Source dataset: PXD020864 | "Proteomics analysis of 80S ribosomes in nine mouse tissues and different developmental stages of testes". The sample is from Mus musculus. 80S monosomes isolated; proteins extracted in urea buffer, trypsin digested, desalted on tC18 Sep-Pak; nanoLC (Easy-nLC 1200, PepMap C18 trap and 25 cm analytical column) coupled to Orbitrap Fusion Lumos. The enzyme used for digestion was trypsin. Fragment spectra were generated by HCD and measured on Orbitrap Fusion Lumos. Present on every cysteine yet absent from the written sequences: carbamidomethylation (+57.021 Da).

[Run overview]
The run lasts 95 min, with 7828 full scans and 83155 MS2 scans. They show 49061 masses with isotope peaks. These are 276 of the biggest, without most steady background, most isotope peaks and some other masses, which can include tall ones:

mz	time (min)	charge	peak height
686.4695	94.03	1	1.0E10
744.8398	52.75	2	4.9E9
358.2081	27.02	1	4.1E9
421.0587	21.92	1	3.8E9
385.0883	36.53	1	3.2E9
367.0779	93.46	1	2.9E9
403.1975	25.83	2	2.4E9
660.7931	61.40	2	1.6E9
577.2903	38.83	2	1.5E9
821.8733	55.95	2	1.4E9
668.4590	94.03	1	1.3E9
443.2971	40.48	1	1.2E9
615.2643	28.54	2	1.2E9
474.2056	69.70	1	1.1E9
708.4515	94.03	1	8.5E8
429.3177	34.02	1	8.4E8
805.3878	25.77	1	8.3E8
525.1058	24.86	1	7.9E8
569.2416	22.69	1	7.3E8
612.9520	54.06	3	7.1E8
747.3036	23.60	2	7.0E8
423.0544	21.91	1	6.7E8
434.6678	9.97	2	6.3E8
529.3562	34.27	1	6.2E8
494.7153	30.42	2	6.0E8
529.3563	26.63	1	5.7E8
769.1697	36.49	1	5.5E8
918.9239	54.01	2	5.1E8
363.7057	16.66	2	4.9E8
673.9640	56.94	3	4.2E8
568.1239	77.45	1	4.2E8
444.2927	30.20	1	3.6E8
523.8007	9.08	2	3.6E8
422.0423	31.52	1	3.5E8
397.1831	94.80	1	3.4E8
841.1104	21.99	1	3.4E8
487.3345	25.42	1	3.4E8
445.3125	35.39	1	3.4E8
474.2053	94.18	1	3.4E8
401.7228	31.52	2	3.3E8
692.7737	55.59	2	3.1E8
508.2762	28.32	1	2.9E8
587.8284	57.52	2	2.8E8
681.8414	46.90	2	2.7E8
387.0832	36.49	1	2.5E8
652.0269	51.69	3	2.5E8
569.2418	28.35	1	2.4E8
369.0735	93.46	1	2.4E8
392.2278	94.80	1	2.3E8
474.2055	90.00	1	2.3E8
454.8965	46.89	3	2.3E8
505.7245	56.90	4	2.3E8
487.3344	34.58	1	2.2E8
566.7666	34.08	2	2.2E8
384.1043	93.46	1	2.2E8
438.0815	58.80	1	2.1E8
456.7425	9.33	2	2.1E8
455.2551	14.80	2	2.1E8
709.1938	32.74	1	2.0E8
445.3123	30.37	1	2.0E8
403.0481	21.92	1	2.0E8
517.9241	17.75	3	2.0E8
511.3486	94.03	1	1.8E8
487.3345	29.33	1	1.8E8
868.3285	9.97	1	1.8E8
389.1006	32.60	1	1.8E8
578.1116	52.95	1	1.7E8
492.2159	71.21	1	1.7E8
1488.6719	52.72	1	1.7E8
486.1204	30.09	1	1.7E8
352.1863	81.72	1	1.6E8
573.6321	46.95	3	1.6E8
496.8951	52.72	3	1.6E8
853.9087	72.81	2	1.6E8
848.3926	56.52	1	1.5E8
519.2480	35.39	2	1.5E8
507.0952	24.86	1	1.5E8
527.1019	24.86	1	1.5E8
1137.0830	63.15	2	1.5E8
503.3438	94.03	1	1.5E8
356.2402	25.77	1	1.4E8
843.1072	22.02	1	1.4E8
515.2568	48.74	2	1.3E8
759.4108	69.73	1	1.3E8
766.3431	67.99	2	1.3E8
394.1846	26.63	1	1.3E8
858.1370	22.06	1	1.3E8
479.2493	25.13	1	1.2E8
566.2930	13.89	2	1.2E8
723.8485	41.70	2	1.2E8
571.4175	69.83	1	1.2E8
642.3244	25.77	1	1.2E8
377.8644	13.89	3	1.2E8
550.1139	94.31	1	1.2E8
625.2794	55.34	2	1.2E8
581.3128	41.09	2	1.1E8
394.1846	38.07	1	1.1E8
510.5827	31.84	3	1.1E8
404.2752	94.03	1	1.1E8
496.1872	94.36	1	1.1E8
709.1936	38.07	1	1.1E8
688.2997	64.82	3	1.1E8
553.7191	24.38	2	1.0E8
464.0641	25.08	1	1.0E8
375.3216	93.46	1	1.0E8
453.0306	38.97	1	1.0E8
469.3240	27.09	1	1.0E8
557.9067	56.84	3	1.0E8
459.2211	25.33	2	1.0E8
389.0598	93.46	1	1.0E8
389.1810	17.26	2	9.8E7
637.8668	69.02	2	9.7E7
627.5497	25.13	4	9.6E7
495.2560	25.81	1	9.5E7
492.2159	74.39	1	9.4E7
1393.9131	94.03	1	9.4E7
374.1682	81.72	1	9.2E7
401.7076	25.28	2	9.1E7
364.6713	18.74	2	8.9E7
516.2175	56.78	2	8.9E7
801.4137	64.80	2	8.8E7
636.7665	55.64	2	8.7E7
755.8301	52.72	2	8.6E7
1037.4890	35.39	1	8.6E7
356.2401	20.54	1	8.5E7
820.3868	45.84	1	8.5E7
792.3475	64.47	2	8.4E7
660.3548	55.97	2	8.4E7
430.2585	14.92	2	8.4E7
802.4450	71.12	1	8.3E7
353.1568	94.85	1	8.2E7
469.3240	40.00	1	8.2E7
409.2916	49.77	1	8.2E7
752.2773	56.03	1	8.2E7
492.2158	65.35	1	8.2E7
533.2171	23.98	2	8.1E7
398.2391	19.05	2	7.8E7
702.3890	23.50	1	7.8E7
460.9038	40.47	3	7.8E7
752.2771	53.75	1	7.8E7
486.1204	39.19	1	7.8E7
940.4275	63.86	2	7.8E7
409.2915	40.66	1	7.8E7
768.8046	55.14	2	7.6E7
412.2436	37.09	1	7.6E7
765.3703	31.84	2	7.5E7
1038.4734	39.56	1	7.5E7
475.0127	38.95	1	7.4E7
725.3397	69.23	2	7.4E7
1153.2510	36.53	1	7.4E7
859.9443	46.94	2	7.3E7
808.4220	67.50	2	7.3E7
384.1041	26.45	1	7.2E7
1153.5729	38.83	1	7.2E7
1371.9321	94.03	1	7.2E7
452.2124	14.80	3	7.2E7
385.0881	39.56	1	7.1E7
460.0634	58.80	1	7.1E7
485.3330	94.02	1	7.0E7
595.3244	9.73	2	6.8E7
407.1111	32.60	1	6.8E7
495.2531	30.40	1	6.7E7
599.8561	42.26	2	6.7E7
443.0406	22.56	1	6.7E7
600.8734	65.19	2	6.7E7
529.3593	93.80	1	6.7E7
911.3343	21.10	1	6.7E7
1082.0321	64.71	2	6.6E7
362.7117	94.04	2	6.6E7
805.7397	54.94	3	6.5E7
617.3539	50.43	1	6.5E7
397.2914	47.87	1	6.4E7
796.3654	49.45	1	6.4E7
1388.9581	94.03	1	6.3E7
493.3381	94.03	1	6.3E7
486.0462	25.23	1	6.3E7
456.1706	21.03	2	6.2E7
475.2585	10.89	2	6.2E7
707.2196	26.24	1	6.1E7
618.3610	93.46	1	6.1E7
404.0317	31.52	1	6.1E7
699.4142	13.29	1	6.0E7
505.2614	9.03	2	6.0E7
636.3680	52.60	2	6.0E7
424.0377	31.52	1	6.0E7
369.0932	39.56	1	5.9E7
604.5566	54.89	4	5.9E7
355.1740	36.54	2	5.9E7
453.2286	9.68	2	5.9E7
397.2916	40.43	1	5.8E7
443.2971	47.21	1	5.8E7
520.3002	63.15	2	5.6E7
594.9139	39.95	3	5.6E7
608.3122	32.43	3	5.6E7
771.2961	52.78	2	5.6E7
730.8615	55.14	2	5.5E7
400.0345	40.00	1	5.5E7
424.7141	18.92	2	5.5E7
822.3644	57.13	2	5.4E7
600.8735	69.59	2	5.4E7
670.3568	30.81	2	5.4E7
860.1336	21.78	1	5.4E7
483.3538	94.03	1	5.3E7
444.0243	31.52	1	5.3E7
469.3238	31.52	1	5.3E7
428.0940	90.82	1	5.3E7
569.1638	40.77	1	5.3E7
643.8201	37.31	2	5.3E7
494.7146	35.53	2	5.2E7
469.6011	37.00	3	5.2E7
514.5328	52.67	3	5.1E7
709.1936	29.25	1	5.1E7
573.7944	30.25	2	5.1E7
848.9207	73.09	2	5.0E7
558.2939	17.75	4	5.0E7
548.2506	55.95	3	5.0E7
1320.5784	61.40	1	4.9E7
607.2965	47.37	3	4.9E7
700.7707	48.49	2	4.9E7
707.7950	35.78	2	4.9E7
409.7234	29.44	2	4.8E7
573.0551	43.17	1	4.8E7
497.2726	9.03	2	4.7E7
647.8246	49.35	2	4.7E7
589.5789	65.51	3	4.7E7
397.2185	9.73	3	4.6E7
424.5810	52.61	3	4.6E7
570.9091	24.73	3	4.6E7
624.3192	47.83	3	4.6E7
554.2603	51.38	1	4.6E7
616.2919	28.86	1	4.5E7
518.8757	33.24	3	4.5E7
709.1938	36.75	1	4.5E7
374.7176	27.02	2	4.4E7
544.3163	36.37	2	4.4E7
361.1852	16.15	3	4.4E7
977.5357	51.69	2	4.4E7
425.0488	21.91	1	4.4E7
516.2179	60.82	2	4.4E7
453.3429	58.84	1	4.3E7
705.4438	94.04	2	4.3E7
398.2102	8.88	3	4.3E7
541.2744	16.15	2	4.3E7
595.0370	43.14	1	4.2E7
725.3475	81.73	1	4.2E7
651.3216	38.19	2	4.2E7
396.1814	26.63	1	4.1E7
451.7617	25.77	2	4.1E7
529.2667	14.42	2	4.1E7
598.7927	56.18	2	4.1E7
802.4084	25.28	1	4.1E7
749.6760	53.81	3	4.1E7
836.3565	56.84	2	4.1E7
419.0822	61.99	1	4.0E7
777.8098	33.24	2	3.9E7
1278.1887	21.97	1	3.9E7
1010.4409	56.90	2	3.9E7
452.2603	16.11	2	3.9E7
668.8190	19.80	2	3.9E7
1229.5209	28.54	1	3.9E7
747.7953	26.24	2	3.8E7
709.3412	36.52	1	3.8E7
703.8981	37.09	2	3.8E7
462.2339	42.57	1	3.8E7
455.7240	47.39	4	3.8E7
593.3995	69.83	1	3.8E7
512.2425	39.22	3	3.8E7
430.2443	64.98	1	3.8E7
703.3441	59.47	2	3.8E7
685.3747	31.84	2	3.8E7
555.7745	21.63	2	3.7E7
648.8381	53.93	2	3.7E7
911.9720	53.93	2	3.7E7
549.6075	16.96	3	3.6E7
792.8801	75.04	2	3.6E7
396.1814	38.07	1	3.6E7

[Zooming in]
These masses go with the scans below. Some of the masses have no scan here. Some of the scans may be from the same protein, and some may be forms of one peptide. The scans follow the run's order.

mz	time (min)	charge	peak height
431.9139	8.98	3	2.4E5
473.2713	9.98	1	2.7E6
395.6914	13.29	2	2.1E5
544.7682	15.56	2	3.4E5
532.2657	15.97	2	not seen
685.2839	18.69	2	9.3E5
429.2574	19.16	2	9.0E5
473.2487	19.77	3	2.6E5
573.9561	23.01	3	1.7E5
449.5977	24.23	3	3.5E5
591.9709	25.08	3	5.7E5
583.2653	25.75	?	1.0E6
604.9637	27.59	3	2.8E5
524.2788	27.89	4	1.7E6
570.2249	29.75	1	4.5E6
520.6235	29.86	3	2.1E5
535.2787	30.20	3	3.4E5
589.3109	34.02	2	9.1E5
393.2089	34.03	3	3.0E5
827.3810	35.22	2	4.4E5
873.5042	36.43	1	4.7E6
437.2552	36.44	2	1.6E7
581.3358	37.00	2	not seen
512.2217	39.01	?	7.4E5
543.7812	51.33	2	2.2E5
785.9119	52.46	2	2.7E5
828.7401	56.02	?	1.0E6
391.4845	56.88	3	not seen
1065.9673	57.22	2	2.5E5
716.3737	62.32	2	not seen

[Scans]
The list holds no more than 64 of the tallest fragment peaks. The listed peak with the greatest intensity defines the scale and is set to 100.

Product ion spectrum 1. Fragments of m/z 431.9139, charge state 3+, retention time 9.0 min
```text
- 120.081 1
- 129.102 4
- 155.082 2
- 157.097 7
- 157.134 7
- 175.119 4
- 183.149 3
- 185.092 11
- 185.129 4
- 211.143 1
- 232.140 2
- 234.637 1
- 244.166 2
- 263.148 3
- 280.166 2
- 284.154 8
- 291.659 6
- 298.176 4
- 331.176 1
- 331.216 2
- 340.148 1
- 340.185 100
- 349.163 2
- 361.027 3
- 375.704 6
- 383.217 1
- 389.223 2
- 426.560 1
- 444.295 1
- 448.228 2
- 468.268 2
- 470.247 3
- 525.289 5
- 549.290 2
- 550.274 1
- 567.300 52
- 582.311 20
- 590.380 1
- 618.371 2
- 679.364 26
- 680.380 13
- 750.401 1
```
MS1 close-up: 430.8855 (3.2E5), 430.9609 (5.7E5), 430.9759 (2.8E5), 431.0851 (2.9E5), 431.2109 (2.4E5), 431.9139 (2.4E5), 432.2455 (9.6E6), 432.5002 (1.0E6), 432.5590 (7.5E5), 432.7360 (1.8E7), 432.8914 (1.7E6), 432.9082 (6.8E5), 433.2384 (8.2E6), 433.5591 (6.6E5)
Candidate peptides:
* LWPGAGPRAGRR - good
Explained peaks: y1 = 175.119, b5 = 525.289, b6 = 582.311, b7 = 679.364

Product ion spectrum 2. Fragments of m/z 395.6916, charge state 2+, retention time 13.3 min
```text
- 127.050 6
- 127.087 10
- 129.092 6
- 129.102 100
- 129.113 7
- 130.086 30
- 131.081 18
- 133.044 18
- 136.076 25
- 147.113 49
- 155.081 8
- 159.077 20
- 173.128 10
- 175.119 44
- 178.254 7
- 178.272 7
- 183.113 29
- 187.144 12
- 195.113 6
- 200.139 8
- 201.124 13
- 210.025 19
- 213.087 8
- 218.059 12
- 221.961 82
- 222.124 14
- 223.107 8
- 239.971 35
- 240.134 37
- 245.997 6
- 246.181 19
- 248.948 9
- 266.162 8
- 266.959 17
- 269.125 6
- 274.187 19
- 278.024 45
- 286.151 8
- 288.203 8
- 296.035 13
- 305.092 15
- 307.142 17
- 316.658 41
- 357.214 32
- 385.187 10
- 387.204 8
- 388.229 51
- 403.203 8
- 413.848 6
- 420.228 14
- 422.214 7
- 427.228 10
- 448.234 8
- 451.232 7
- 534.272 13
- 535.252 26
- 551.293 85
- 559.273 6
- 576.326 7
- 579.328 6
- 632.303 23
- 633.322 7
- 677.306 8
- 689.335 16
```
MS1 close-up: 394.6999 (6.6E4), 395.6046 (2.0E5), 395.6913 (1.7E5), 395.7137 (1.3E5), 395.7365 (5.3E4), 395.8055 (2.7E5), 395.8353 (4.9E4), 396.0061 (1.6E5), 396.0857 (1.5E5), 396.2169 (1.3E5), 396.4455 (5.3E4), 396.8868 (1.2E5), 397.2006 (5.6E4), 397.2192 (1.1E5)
Candidate peptides:
* TGPDLCK - firm
Explained peaks: y1 = 147.113, y2 = 307.142, y3 = 420.228, y4 = 535.252, y5 = 632.303, y5++ = 316.658, y6 = 689.335, b2 = 159.077, y1-H2O = 129.102, y1-NH3 = 130.086, y3-NH3 = 403.203, a2 = 131.081, imm C(cam) = 133.044

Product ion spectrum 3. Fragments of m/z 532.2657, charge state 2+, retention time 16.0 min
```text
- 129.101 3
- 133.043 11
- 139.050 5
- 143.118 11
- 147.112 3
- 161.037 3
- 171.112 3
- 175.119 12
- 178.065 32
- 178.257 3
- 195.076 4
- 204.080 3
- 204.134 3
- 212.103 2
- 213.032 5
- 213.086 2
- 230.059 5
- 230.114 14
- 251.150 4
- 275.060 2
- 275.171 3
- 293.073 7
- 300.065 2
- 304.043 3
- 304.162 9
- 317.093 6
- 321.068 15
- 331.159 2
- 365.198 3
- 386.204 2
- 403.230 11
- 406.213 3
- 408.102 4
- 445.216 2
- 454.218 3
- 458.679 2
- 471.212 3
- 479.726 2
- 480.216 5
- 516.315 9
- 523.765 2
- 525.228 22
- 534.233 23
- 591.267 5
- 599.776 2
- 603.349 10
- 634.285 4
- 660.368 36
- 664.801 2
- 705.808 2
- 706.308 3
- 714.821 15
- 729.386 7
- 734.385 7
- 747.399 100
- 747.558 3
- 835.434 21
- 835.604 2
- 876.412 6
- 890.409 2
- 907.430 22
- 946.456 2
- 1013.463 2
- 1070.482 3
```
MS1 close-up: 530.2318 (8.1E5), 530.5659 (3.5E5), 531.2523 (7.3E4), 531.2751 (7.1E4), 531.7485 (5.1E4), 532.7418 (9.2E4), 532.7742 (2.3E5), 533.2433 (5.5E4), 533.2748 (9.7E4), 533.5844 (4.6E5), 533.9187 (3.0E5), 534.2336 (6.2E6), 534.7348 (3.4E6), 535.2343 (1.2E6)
Candidate peptides: unknown
Some peaks fit a peptide that may have been co-isolated: TQTGGTIMAGK, 2+, precursor 532.77. Ions: y1 = 147.112, y2 = 204.134, b2 = 230.114, y3 = 275.171, b3 = 331.159, y4 = 406.213, y8 = 734.385, y9 = 835.434

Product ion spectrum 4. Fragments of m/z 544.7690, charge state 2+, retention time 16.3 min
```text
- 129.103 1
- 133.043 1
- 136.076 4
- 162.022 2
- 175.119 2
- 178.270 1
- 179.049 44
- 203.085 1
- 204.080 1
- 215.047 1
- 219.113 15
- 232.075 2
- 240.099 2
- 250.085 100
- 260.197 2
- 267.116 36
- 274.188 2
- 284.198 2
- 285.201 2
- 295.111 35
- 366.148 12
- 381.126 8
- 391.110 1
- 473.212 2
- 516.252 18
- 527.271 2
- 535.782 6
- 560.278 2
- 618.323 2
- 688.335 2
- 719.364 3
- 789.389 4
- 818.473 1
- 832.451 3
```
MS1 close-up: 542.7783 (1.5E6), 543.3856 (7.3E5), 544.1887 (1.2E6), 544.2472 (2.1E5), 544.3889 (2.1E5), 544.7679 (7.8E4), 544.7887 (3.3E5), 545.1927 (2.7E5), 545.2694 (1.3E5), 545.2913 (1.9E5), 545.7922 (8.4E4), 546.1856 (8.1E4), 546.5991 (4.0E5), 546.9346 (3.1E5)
Candidate peptides:
* EGLTGAGSGPSR - good
Explained peaks: y1 = 175.119, y6 = 560.278, y8 = 688.335, y9 = 789.389

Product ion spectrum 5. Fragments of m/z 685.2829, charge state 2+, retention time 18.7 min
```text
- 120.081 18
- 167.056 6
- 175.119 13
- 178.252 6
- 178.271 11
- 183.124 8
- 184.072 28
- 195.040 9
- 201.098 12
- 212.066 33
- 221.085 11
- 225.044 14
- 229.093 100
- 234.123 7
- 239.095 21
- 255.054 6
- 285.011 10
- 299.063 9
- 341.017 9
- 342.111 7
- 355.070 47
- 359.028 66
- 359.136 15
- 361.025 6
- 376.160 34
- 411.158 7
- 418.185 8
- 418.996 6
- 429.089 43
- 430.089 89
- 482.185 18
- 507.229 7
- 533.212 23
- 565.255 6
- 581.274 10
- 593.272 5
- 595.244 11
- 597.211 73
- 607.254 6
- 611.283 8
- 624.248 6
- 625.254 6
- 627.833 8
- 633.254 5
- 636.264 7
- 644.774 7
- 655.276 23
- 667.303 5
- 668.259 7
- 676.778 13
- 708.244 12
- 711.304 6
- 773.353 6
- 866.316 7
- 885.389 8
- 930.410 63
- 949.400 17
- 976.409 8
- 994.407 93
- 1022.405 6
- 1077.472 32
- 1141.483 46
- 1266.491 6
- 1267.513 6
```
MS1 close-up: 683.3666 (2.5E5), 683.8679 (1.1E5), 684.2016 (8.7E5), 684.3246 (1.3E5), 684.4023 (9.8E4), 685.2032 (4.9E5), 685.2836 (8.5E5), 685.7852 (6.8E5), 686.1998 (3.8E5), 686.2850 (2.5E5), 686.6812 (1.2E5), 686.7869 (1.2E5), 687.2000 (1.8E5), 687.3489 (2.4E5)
Candidate peptides:
* MDLLNDADM(+15.99)CR - tentative
* M(+15.99)DLLNDADMCR - tentative
Positional isomers that this scan does not fully resolve.
Explained peaks (best match): y1 = 175.119, y3 = 482.185, y4 = 597.211, y5 = 668.259, b7 = 773.353, y3-CH4SO = 418.185, y4-CH4SO = 533.212, parent-NH3++ = 676.778

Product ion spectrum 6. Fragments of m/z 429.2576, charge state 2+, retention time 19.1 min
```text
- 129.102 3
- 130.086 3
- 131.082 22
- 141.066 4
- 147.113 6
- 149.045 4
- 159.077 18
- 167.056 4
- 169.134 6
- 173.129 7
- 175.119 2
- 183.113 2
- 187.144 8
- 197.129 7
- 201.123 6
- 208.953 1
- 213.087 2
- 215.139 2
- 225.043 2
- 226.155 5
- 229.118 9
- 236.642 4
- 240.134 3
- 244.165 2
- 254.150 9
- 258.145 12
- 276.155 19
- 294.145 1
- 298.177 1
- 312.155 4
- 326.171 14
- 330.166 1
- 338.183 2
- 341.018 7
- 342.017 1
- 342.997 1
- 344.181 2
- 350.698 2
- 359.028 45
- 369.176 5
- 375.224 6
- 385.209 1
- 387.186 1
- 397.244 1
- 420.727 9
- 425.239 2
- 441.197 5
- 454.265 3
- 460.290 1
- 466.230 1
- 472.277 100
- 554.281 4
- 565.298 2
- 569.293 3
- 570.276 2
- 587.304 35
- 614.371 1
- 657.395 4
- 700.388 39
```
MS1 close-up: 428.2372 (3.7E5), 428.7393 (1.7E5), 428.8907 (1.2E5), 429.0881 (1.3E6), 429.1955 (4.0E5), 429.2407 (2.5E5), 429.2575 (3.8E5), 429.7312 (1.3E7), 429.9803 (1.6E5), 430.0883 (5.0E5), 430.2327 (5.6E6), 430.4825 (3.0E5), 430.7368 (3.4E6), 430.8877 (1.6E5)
Candidate peptides:
* KEKPVEK - fair
Explained peaks: y1 = 147.113, y2 = 276.155, y3 = 375.224, y4 = 472.277, y4++ = 236.642, b2 = 258.145, y1-H2O = 129.102, y1-NH3 = 130.086, y4-H2O = 454.265, b2-H2O = 240.134, int PVE = 326.171

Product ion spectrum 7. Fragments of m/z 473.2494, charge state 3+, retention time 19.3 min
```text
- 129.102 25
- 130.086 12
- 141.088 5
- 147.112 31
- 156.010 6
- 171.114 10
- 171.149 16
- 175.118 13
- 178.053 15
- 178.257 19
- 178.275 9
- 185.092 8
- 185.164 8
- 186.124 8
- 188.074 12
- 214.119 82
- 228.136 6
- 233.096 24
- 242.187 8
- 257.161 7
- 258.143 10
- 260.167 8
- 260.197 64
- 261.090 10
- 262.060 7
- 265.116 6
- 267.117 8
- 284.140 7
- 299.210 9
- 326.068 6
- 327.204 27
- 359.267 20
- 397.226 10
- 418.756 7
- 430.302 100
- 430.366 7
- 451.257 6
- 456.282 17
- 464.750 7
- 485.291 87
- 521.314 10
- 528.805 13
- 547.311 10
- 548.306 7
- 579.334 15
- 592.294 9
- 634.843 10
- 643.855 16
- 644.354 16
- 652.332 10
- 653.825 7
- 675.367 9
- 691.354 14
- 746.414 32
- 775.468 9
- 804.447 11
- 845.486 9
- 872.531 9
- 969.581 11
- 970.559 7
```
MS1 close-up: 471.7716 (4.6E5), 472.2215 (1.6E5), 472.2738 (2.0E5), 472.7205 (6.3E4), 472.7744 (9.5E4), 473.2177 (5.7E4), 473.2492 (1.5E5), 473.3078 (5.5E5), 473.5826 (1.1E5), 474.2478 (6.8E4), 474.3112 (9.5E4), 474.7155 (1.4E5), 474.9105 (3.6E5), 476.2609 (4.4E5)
Candidate peptides:
* METSPPVKGSLSGK - firm
Explained peaks: y1 = 147.112, y6 = 548.306, y8 = 775.468, y9 = 872.531, y10 = 969.581, y10++ = 485.291, y11++ = 528.805, y12++ = 579.334, y13++ = 643.855, b2 = 261.090, y1-H2O = 129.102, y1-NH3 = 130.086, y2-H2O = 186.124, y13-H2O++ = 634.843, a2 = 233.096, y13++ 13C = 644.354

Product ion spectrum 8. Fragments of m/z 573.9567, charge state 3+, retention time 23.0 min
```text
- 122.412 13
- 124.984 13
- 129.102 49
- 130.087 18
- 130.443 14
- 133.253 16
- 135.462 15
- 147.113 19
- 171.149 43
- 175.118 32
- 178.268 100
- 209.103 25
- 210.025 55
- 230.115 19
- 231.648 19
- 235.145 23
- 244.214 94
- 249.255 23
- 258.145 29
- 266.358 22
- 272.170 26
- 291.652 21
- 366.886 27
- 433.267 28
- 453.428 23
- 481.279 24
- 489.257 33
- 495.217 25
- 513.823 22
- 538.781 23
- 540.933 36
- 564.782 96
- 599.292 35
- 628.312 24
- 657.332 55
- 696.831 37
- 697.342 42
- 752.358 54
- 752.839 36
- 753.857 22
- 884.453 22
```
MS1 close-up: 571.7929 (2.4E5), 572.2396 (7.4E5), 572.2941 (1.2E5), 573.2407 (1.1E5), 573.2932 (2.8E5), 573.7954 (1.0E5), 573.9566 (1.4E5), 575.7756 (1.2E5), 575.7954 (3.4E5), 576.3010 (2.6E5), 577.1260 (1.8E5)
Candidate peptides: no peptide assigned

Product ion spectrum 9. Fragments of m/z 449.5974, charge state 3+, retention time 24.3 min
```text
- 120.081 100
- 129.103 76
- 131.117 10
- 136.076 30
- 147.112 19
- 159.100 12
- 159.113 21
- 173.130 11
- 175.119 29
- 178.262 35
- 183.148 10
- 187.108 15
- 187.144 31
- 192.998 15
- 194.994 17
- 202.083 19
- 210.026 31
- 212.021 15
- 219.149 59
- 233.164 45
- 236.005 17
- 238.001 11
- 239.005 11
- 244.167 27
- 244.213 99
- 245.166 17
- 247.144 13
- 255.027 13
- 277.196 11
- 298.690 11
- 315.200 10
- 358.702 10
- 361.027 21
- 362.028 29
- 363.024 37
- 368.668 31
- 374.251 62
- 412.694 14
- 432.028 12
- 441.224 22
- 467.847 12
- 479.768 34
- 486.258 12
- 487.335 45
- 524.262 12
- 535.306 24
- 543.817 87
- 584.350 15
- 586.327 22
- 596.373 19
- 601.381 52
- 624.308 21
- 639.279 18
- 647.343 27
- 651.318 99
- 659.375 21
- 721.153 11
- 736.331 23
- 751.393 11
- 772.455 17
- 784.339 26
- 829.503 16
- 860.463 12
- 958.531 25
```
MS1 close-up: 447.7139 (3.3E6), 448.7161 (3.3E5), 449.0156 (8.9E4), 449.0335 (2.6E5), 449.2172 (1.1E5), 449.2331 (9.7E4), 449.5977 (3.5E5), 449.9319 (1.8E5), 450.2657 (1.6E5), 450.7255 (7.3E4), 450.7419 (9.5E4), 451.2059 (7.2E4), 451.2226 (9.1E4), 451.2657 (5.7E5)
Candidate peptides:
* FLKEEVNIARK - firm
Explained peaks: y1 = 147.112, y3 = 374.251, y4 = 487.335, y4++ = 244.167, y5 = 601.381, y8 = 958.531, y8++ = 479.768, y9++ = 543.817, b5 = 647.343, b7 = 860.463, y1-H2O = 129.103, y5-NH3 = 584.350, y9-NH3++ = 535.306, a2 = 233.164, int KEEV = 486.258, imm F = 120.081

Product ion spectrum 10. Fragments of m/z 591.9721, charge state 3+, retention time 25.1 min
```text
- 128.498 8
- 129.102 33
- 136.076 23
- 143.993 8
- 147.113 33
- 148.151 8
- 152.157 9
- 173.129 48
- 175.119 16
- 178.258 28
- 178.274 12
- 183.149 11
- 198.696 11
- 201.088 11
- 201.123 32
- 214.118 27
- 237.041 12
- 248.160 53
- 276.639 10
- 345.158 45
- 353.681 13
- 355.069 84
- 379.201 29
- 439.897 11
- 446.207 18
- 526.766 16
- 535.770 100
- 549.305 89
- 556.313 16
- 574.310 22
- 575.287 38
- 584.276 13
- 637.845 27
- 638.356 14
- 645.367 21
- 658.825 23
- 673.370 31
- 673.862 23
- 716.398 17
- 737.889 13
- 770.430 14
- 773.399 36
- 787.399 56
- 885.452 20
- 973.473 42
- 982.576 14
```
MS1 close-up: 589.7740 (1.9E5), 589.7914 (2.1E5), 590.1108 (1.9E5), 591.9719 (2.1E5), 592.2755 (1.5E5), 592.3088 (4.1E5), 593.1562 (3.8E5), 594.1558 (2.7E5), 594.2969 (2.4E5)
Candidate peptides:
* EVAEAYEVLSDKHKR - good
Explained peaks: y1 = 175.119, y6 = 770.430, y8 = 982.576, y9++ = 556.313, y10++ = 637.845, y11++ = 673.370, y12++ = 737.889, y13++ = 773.399, b12-H2O++ = 658.825, a2 = 201.123, imm Y = 136.076

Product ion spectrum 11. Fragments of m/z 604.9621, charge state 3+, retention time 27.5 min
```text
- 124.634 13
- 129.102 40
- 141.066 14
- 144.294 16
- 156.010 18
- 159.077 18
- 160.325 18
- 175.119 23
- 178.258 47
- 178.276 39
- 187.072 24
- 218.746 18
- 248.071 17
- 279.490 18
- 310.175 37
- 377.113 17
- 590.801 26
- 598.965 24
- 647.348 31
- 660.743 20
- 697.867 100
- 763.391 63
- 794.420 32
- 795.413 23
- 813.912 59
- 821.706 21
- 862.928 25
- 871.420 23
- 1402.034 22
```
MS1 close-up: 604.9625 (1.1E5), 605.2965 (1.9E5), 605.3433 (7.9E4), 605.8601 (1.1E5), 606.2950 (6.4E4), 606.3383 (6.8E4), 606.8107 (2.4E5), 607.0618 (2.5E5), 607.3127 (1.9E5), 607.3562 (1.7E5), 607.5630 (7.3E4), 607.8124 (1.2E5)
Candidate peptides:
* ADTMTLEEKSEFKQR - firm
Explained peaks: y1 = 175.119, y6 = 794.420, y9++ = 590.801, y10++ = 647.348, y11++ = 697.867, y12++ = 763.391, y13++ = 813.912, y14++ = 871.420, b2 = 187.072, y14-NH3++ = 862.928, a2 = 159.077, parent-H2O+++ = 598.965

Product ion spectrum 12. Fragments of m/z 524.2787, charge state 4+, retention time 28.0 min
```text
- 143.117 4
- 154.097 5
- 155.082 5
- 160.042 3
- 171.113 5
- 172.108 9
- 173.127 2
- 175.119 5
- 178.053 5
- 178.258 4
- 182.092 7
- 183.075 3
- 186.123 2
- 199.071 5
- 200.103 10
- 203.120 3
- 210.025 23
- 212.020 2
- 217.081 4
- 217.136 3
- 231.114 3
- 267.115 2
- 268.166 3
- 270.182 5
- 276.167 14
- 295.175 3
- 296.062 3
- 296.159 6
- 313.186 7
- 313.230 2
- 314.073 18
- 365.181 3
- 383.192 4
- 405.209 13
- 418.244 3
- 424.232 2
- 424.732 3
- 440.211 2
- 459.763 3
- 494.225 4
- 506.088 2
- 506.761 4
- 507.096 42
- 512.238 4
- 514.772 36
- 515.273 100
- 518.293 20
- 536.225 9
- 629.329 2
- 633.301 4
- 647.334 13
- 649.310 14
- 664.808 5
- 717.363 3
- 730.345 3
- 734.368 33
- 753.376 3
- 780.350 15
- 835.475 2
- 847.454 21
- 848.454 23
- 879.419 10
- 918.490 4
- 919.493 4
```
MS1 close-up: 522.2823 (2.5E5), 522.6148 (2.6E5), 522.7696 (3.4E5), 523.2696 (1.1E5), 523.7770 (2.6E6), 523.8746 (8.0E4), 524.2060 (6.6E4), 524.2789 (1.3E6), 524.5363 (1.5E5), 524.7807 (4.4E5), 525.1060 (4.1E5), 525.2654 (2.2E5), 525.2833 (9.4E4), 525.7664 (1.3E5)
Candidate peptides:
* GIIM(+15.99)DSSISKQALSEIETR - good
Explained peaks: y1 = 175.119, y2 = 276.167, y3 = 405.209, y4 = 518.293, y5 = 647.334, y6 = 734.368, y7 = 847.454, y7++ = 424.232, y8 = 918.490, b2 = 171.113, y5-H2O = 629.329, y9-H2O++ = 514.772, a2 = 143.117, int QA-CO = 172.108, int SE-H2O = 199.071, int QA = 200.103, int SE = 217.081, int QAL = 313.186, y7 13C = 848.454, y8 13C = 919.493

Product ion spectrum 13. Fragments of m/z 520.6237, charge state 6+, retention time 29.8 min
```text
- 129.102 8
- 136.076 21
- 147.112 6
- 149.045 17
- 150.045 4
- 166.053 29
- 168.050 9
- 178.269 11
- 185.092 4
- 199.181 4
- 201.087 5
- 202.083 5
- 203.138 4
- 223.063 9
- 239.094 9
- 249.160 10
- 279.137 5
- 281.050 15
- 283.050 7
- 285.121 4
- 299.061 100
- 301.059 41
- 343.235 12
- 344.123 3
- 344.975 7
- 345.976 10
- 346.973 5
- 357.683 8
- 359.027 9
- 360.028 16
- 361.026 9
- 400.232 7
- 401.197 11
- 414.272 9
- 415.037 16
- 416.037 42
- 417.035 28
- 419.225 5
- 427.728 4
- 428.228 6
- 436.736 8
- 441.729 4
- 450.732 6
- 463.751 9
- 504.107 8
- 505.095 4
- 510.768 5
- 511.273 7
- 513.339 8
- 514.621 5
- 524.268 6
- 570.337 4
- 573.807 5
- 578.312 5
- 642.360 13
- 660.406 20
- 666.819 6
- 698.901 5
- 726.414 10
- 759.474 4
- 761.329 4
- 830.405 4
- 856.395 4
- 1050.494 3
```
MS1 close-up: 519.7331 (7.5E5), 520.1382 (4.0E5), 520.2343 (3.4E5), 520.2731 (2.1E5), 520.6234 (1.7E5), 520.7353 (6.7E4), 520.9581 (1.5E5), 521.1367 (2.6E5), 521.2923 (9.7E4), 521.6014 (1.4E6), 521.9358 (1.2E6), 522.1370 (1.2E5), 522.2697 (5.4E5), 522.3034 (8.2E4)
Candidate peptides: not identified
Some peaks fit a peptide that may have been co-isolated: YLKGHDSVFVAPVK, 3+, precursor 520.62. Ions: y1 = 147.112, y3 = 343.235, y4 = 414.272, y5 = 513.339, y6 = 660.406, y7 = 759.474

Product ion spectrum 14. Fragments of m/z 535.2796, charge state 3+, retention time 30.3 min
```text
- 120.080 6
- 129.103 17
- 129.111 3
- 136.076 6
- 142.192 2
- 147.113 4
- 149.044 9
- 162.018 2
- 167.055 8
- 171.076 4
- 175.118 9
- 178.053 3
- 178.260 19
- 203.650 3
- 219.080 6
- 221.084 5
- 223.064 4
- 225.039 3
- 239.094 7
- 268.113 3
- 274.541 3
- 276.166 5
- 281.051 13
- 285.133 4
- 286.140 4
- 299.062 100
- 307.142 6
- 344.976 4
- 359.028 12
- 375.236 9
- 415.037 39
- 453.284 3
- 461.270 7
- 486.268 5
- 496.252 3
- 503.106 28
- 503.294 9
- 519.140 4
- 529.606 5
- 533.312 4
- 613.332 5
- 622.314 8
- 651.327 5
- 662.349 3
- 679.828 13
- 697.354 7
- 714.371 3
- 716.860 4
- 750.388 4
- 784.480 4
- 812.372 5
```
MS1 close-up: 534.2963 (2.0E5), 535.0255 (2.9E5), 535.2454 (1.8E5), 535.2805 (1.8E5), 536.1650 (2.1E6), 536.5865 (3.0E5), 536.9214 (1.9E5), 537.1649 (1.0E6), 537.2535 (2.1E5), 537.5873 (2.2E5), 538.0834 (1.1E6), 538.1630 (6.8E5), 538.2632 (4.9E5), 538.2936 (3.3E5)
Candidate peptides: no confident match

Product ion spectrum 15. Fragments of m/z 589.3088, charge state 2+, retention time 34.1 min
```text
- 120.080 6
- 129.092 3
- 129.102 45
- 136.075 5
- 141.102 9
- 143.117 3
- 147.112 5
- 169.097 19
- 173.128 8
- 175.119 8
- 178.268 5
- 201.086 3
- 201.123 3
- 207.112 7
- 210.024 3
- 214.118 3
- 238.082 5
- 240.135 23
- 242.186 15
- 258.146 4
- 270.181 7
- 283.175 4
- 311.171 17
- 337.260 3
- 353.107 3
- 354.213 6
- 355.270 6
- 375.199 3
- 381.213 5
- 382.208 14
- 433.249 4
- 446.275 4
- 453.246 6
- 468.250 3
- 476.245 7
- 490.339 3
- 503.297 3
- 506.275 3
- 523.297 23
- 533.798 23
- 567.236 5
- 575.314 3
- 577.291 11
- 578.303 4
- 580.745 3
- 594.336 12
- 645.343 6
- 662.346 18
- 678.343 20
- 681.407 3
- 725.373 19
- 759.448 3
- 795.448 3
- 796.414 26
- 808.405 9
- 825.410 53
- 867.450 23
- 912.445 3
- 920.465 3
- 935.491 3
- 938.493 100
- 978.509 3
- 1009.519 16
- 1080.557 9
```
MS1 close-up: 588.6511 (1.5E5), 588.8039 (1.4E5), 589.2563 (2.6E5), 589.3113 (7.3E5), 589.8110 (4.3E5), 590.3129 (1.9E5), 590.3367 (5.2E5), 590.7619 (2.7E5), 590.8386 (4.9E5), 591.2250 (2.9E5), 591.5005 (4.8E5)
Candidate peptides:
* PAAAAAMAPPGPR - firm
Explained peaks: y1 = 175.119, y5 = 523.297, y6 = 594.336, y7 = 725.373, y8 = 796.414, y9 = 867.450, y10 = 938.493, y11 = 1009.519, y12 = 1080.557, b2 = 169.097, b3 = 240.135, b4 = 311.171, b5 = 382.208, b6 = 453.246, y5-NH3 = 506.275, a2 = 141.102, a4 = 283.175, a5 = 354.213, int AAA = 214.118

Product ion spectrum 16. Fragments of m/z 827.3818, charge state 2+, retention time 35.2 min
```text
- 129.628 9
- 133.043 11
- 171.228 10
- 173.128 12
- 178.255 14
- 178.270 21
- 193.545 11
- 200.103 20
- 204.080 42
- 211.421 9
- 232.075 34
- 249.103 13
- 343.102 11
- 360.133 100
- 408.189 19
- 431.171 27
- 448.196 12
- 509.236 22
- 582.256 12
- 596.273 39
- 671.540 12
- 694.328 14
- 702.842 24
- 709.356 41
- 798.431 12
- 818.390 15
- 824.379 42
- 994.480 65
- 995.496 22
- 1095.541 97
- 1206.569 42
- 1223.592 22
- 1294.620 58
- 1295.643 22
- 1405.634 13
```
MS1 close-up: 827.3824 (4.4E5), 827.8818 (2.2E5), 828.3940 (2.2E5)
Candidate peptides:
* CAQAQTGIDLSTCTK - firm
Explained peaks: y3 = 408.189, y4 = 509.236, y5 = 596.273, y6 = 709.356, y7 = 824.379, y9 = 994.480, y10 = 1095.541, y11 = 1223.592, y12 = 1294.620, b2 = 232.075, b3 = 360.133, b4 = 431.171, y11-NH3 = 1206.569, y13-H2O++ = 702.842, b3-NH3 = 343.102, a1 = 133.043, a2 = 204.080, parent-H2O++ = 818.390, int AQ = 200.103

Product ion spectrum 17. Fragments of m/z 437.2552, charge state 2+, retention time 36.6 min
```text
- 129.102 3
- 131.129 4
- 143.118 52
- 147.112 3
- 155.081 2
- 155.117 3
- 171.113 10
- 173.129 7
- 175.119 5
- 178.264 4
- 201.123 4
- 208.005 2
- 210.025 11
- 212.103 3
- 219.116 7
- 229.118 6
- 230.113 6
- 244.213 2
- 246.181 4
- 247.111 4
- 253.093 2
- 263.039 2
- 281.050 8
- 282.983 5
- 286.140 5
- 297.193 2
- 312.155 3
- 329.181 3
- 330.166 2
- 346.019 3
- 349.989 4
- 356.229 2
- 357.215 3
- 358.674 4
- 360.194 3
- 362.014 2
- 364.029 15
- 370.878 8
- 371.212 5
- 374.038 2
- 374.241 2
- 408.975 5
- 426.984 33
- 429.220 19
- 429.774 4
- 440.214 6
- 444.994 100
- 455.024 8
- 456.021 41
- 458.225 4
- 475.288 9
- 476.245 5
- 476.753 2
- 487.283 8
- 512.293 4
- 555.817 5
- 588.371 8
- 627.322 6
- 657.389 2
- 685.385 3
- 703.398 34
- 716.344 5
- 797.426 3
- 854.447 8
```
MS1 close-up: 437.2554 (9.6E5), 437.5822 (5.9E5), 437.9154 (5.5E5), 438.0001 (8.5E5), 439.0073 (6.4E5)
Candidate peptides:
* GIDLTQVK - firm
Explained peaks: y1 = 147.112, y2 = 246.181, y3 = 374.241, y4 = 475.288, y5 = 588.371, y6 = 703.398, b2 = 171.113, b3 = 286.140, y1-H2O = 129.102, y3-H2O = 356.229, y3-NH3 = 357.215, y6-H2O = 685.385, a2 = 143.118, int DLT-H2O = 312.155, int TQV = 329.181, int DLT = 330.166, int DLTQ = 458.225

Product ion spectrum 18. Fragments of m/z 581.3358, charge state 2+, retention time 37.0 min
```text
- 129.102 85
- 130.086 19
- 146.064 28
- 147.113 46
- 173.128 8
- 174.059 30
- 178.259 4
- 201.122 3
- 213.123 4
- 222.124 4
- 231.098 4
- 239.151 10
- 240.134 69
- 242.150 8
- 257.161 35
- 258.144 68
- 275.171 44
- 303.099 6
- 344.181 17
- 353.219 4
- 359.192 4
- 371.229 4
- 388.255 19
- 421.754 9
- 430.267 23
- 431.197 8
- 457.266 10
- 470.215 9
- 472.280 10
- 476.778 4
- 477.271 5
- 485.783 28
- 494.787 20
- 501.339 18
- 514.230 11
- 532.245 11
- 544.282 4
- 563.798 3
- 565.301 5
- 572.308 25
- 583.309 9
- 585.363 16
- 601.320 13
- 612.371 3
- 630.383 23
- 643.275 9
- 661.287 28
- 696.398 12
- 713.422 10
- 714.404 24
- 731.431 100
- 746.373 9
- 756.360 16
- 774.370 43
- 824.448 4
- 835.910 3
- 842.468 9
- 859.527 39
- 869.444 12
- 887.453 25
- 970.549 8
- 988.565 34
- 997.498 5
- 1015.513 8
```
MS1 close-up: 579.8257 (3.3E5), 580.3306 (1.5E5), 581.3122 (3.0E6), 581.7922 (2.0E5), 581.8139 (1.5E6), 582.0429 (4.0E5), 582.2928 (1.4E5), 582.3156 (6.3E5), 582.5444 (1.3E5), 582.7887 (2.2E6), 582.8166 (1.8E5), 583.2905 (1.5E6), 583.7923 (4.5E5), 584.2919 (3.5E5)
Candidate peptides:
* (+43.01)-TLQQM(+15.99)LLKK - good
Explained peaks: y1 = 147.113, b2 = 258.144, b5 = 661.287, b6 = 774.370, b7 = 887.453, y1-NH3 = 130.086, b2-H2O = 240.134, b5-H2O = 643.275, b6-H2O = 756.360, b7-H2O = 869.444, a6 = 746.373

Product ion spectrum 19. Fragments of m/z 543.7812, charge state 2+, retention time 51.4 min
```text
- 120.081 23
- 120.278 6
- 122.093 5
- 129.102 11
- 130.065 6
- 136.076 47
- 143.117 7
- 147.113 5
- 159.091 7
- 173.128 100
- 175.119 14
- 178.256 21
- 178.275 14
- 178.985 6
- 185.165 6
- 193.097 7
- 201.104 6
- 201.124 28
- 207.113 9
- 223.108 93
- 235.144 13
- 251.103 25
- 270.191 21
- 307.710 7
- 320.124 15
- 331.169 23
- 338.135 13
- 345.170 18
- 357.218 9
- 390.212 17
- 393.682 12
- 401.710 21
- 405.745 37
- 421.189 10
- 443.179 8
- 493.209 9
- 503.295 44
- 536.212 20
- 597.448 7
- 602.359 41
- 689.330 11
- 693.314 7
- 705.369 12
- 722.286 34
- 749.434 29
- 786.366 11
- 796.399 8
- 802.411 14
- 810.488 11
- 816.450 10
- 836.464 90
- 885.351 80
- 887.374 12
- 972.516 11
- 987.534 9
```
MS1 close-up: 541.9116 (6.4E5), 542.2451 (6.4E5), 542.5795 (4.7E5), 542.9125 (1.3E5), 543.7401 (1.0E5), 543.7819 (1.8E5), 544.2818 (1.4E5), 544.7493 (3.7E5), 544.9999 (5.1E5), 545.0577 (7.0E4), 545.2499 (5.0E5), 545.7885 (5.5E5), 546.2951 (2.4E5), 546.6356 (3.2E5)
Candidate peptides:
* SYSFVLTNR - firm
Explained peaks: y1 = 175.119, y3 = 390.212, y4 = 503.295, y5 = 602.359, y6 = 749.434, y7 = 836.464, b2 = 251.103, b3 = 338.135, b3-H2O = 320.124, a2 = 223.108, imm F = 120.081, imm Y = 136.076

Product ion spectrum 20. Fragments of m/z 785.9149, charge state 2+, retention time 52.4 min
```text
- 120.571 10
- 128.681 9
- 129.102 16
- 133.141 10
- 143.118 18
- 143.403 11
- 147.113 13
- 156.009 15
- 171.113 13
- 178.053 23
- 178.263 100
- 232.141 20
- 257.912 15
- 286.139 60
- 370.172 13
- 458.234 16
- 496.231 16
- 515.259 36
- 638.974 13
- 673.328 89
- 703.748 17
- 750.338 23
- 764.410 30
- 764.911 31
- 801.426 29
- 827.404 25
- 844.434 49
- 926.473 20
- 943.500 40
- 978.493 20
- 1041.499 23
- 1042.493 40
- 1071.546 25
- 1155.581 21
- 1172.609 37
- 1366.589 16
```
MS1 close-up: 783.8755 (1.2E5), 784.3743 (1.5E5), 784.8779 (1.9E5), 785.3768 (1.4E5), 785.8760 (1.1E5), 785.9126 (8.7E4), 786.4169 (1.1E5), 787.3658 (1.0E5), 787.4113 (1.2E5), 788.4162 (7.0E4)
Against scan 17, this peptide measures about 697.32 Da heavier. Shared peaks include scan 17's b2 and b3. Shifted by that mass: that scan's y1 to 844.434 (y8 here), y2 to 943.500 (y9 here), y3 to 1071.546 (y10 here), y4 to 1172.609 (y11 here).
Candidate peptides:
* GIDLTQVK(+43.01)GTGPEGR - good
Explained peaks: y2 = 232.141, y4 = 458.234, y5 = 515.259, y7 = 673.328, y8 = 844.434, y9 = 943.500, y10 = 1071.546, y11 = 1172.609, b2 = 171.113, b3 = 286.139, y8-NH3 = 827.404, y9-NH3 = 926.473, y11-NH3 = 1155.581, a2 = 143.118

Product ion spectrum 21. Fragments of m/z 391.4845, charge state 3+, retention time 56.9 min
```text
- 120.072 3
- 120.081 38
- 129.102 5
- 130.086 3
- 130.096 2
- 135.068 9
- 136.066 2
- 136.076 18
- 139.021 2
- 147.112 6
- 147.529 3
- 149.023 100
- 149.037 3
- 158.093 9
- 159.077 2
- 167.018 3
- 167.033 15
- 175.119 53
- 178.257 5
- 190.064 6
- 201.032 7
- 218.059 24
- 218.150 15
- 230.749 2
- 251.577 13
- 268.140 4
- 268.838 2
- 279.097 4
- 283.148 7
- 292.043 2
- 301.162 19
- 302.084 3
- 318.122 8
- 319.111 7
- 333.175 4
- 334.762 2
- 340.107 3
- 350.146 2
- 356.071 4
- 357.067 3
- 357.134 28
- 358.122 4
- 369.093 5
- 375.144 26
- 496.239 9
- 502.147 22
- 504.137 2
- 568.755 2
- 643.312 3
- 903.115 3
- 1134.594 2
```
Candidate peptides: no peptide assigned

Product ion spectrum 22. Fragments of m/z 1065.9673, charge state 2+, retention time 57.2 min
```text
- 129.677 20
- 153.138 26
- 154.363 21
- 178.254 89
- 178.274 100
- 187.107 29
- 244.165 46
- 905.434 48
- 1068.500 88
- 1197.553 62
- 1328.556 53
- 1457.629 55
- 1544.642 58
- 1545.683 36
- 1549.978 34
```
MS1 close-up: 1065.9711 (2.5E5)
Candidate peptides:
* SVASNQSEMEYSSLQDMPK - good
Explained peaks: y2 = 244.165, y8 = 905.434, y9 = 1068.500, y10 = 1197.553, y12 = 1457.629, y13 = 1544.642, b2 = 187.107

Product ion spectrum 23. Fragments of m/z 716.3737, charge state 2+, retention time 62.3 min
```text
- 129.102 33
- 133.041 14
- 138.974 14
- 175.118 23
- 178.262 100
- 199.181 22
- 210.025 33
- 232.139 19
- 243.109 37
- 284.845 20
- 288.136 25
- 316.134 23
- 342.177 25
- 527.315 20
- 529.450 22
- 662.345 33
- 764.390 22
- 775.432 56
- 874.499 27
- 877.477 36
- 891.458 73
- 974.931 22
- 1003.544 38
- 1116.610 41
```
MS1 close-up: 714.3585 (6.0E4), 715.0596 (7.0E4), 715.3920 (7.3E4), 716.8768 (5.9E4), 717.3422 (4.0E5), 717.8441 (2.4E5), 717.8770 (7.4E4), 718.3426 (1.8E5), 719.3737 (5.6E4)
Candidate peptides:
* EWLEVLEETKR - firm
Explained peaks: y1 = 175.118, y5 = 662.345, y6 = 775.432, y7 = 874.499, y8 = 1003.544, y9 = 1116.610, b2 = 316.134, a2 = 288.136

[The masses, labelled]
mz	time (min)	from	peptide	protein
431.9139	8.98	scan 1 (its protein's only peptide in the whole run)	LWPGAGPRAGRR	Vma21 (rests on one peptide)
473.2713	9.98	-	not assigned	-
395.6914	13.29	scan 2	TGPDLCK	a variant or close relative of Vcan
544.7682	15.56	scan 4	EGLTGAGSGPSR	Dnajb2
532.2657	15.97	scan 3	not assigned	-
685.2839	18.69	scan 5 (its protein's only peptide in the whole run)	MDLLNDADM(+15.99)CR (site uncertain)	Dnah8 (rests on one peptide)
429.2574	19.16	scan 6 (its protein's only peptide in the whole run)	KEKPVEK (uncertain)	Cep350 (or a close relative), if the peptide is right (rests on one peptide)
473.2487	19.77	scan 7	METSPPVKGSLSGK	Vcan
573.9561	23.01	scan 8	not assigned	-
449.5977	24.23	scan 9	FLKEEVNIARK	Septin3
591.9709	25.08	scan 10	EVAEAYEVLSDKHKR	Dnajb2
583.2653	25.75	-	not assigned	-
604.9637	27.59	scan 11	ADTMTLEEKSEFKQR	Septin3
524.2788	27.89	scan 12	GIIM(+15.99)DSSISKQALSEIETR	Stx1a
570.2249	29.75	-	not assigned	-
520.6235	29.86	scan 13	not assigned	-
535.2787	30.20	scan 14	not assigned	-
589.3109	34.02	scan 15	PAAAAAMAPPGPR	Dlat
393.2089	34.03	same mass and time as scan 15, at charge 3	PAAAAAMAPPGPR	Dlat
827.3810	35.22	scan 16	CAQAQTGIDLSTCTK	Ccar2
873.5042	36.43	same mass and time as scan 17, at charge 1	GIDLTQVK	Dlat
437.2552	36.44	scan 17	GIDLTQVK	Dlat
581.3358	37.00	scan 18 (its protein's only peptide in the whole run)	(+43.01)-TLQQM(+15.99)LLKK	Itpr3 (rests on one peptide)
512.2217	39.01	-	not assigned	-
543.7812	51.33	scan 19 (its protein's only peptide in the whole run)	SYSFVLTNR	Ptprd (rests on one peptide)
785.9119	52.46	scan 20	GIDLTQVK(+43.01)GTGPEGR	Dlat
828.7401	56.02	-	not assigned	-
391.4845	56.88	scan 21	not assigned	-
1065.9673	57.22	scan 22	SVASNQSEMEYSSLQDMPK	Ccar2
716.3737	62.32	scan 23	EWLEVLEETKR	Exoc8

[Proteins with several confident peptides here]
- Scans 2 and 7: 2 peptides of Versican core protein (Vcan, Q62059) or of its close relatives.
- Scans 4 and 10: 2 peptides of DnaJ homolog subfamily B member 2 (Dnajb2, Q9QYI5). These scans cover residues 48-62 and 71-82 of its 324 residues.
- Scans 9 and 11: 2 peptides of Neuronal-specific septin-3 (Septin3, Q9Z1S5). These scans cover residues 153-163 and 209-223 of its 350 residues.
- Scans 15, 17 and 20: 3 peptides of Dihydrolipoyllysine-residue acetyltransferase component of pyruvate dehydrogenase complex, mitochondrial (Dlat, Q8BMF4). These scans cover residues 364-378 and 394-406 of its 642 residues.
- Scans 16 and 22: 2 peptides of Cell cycle and apoptosis regulator protein 2 (Ccar2, Q8VDP4). These scans cover residues 387-401 and 674-692 of its 922 residues.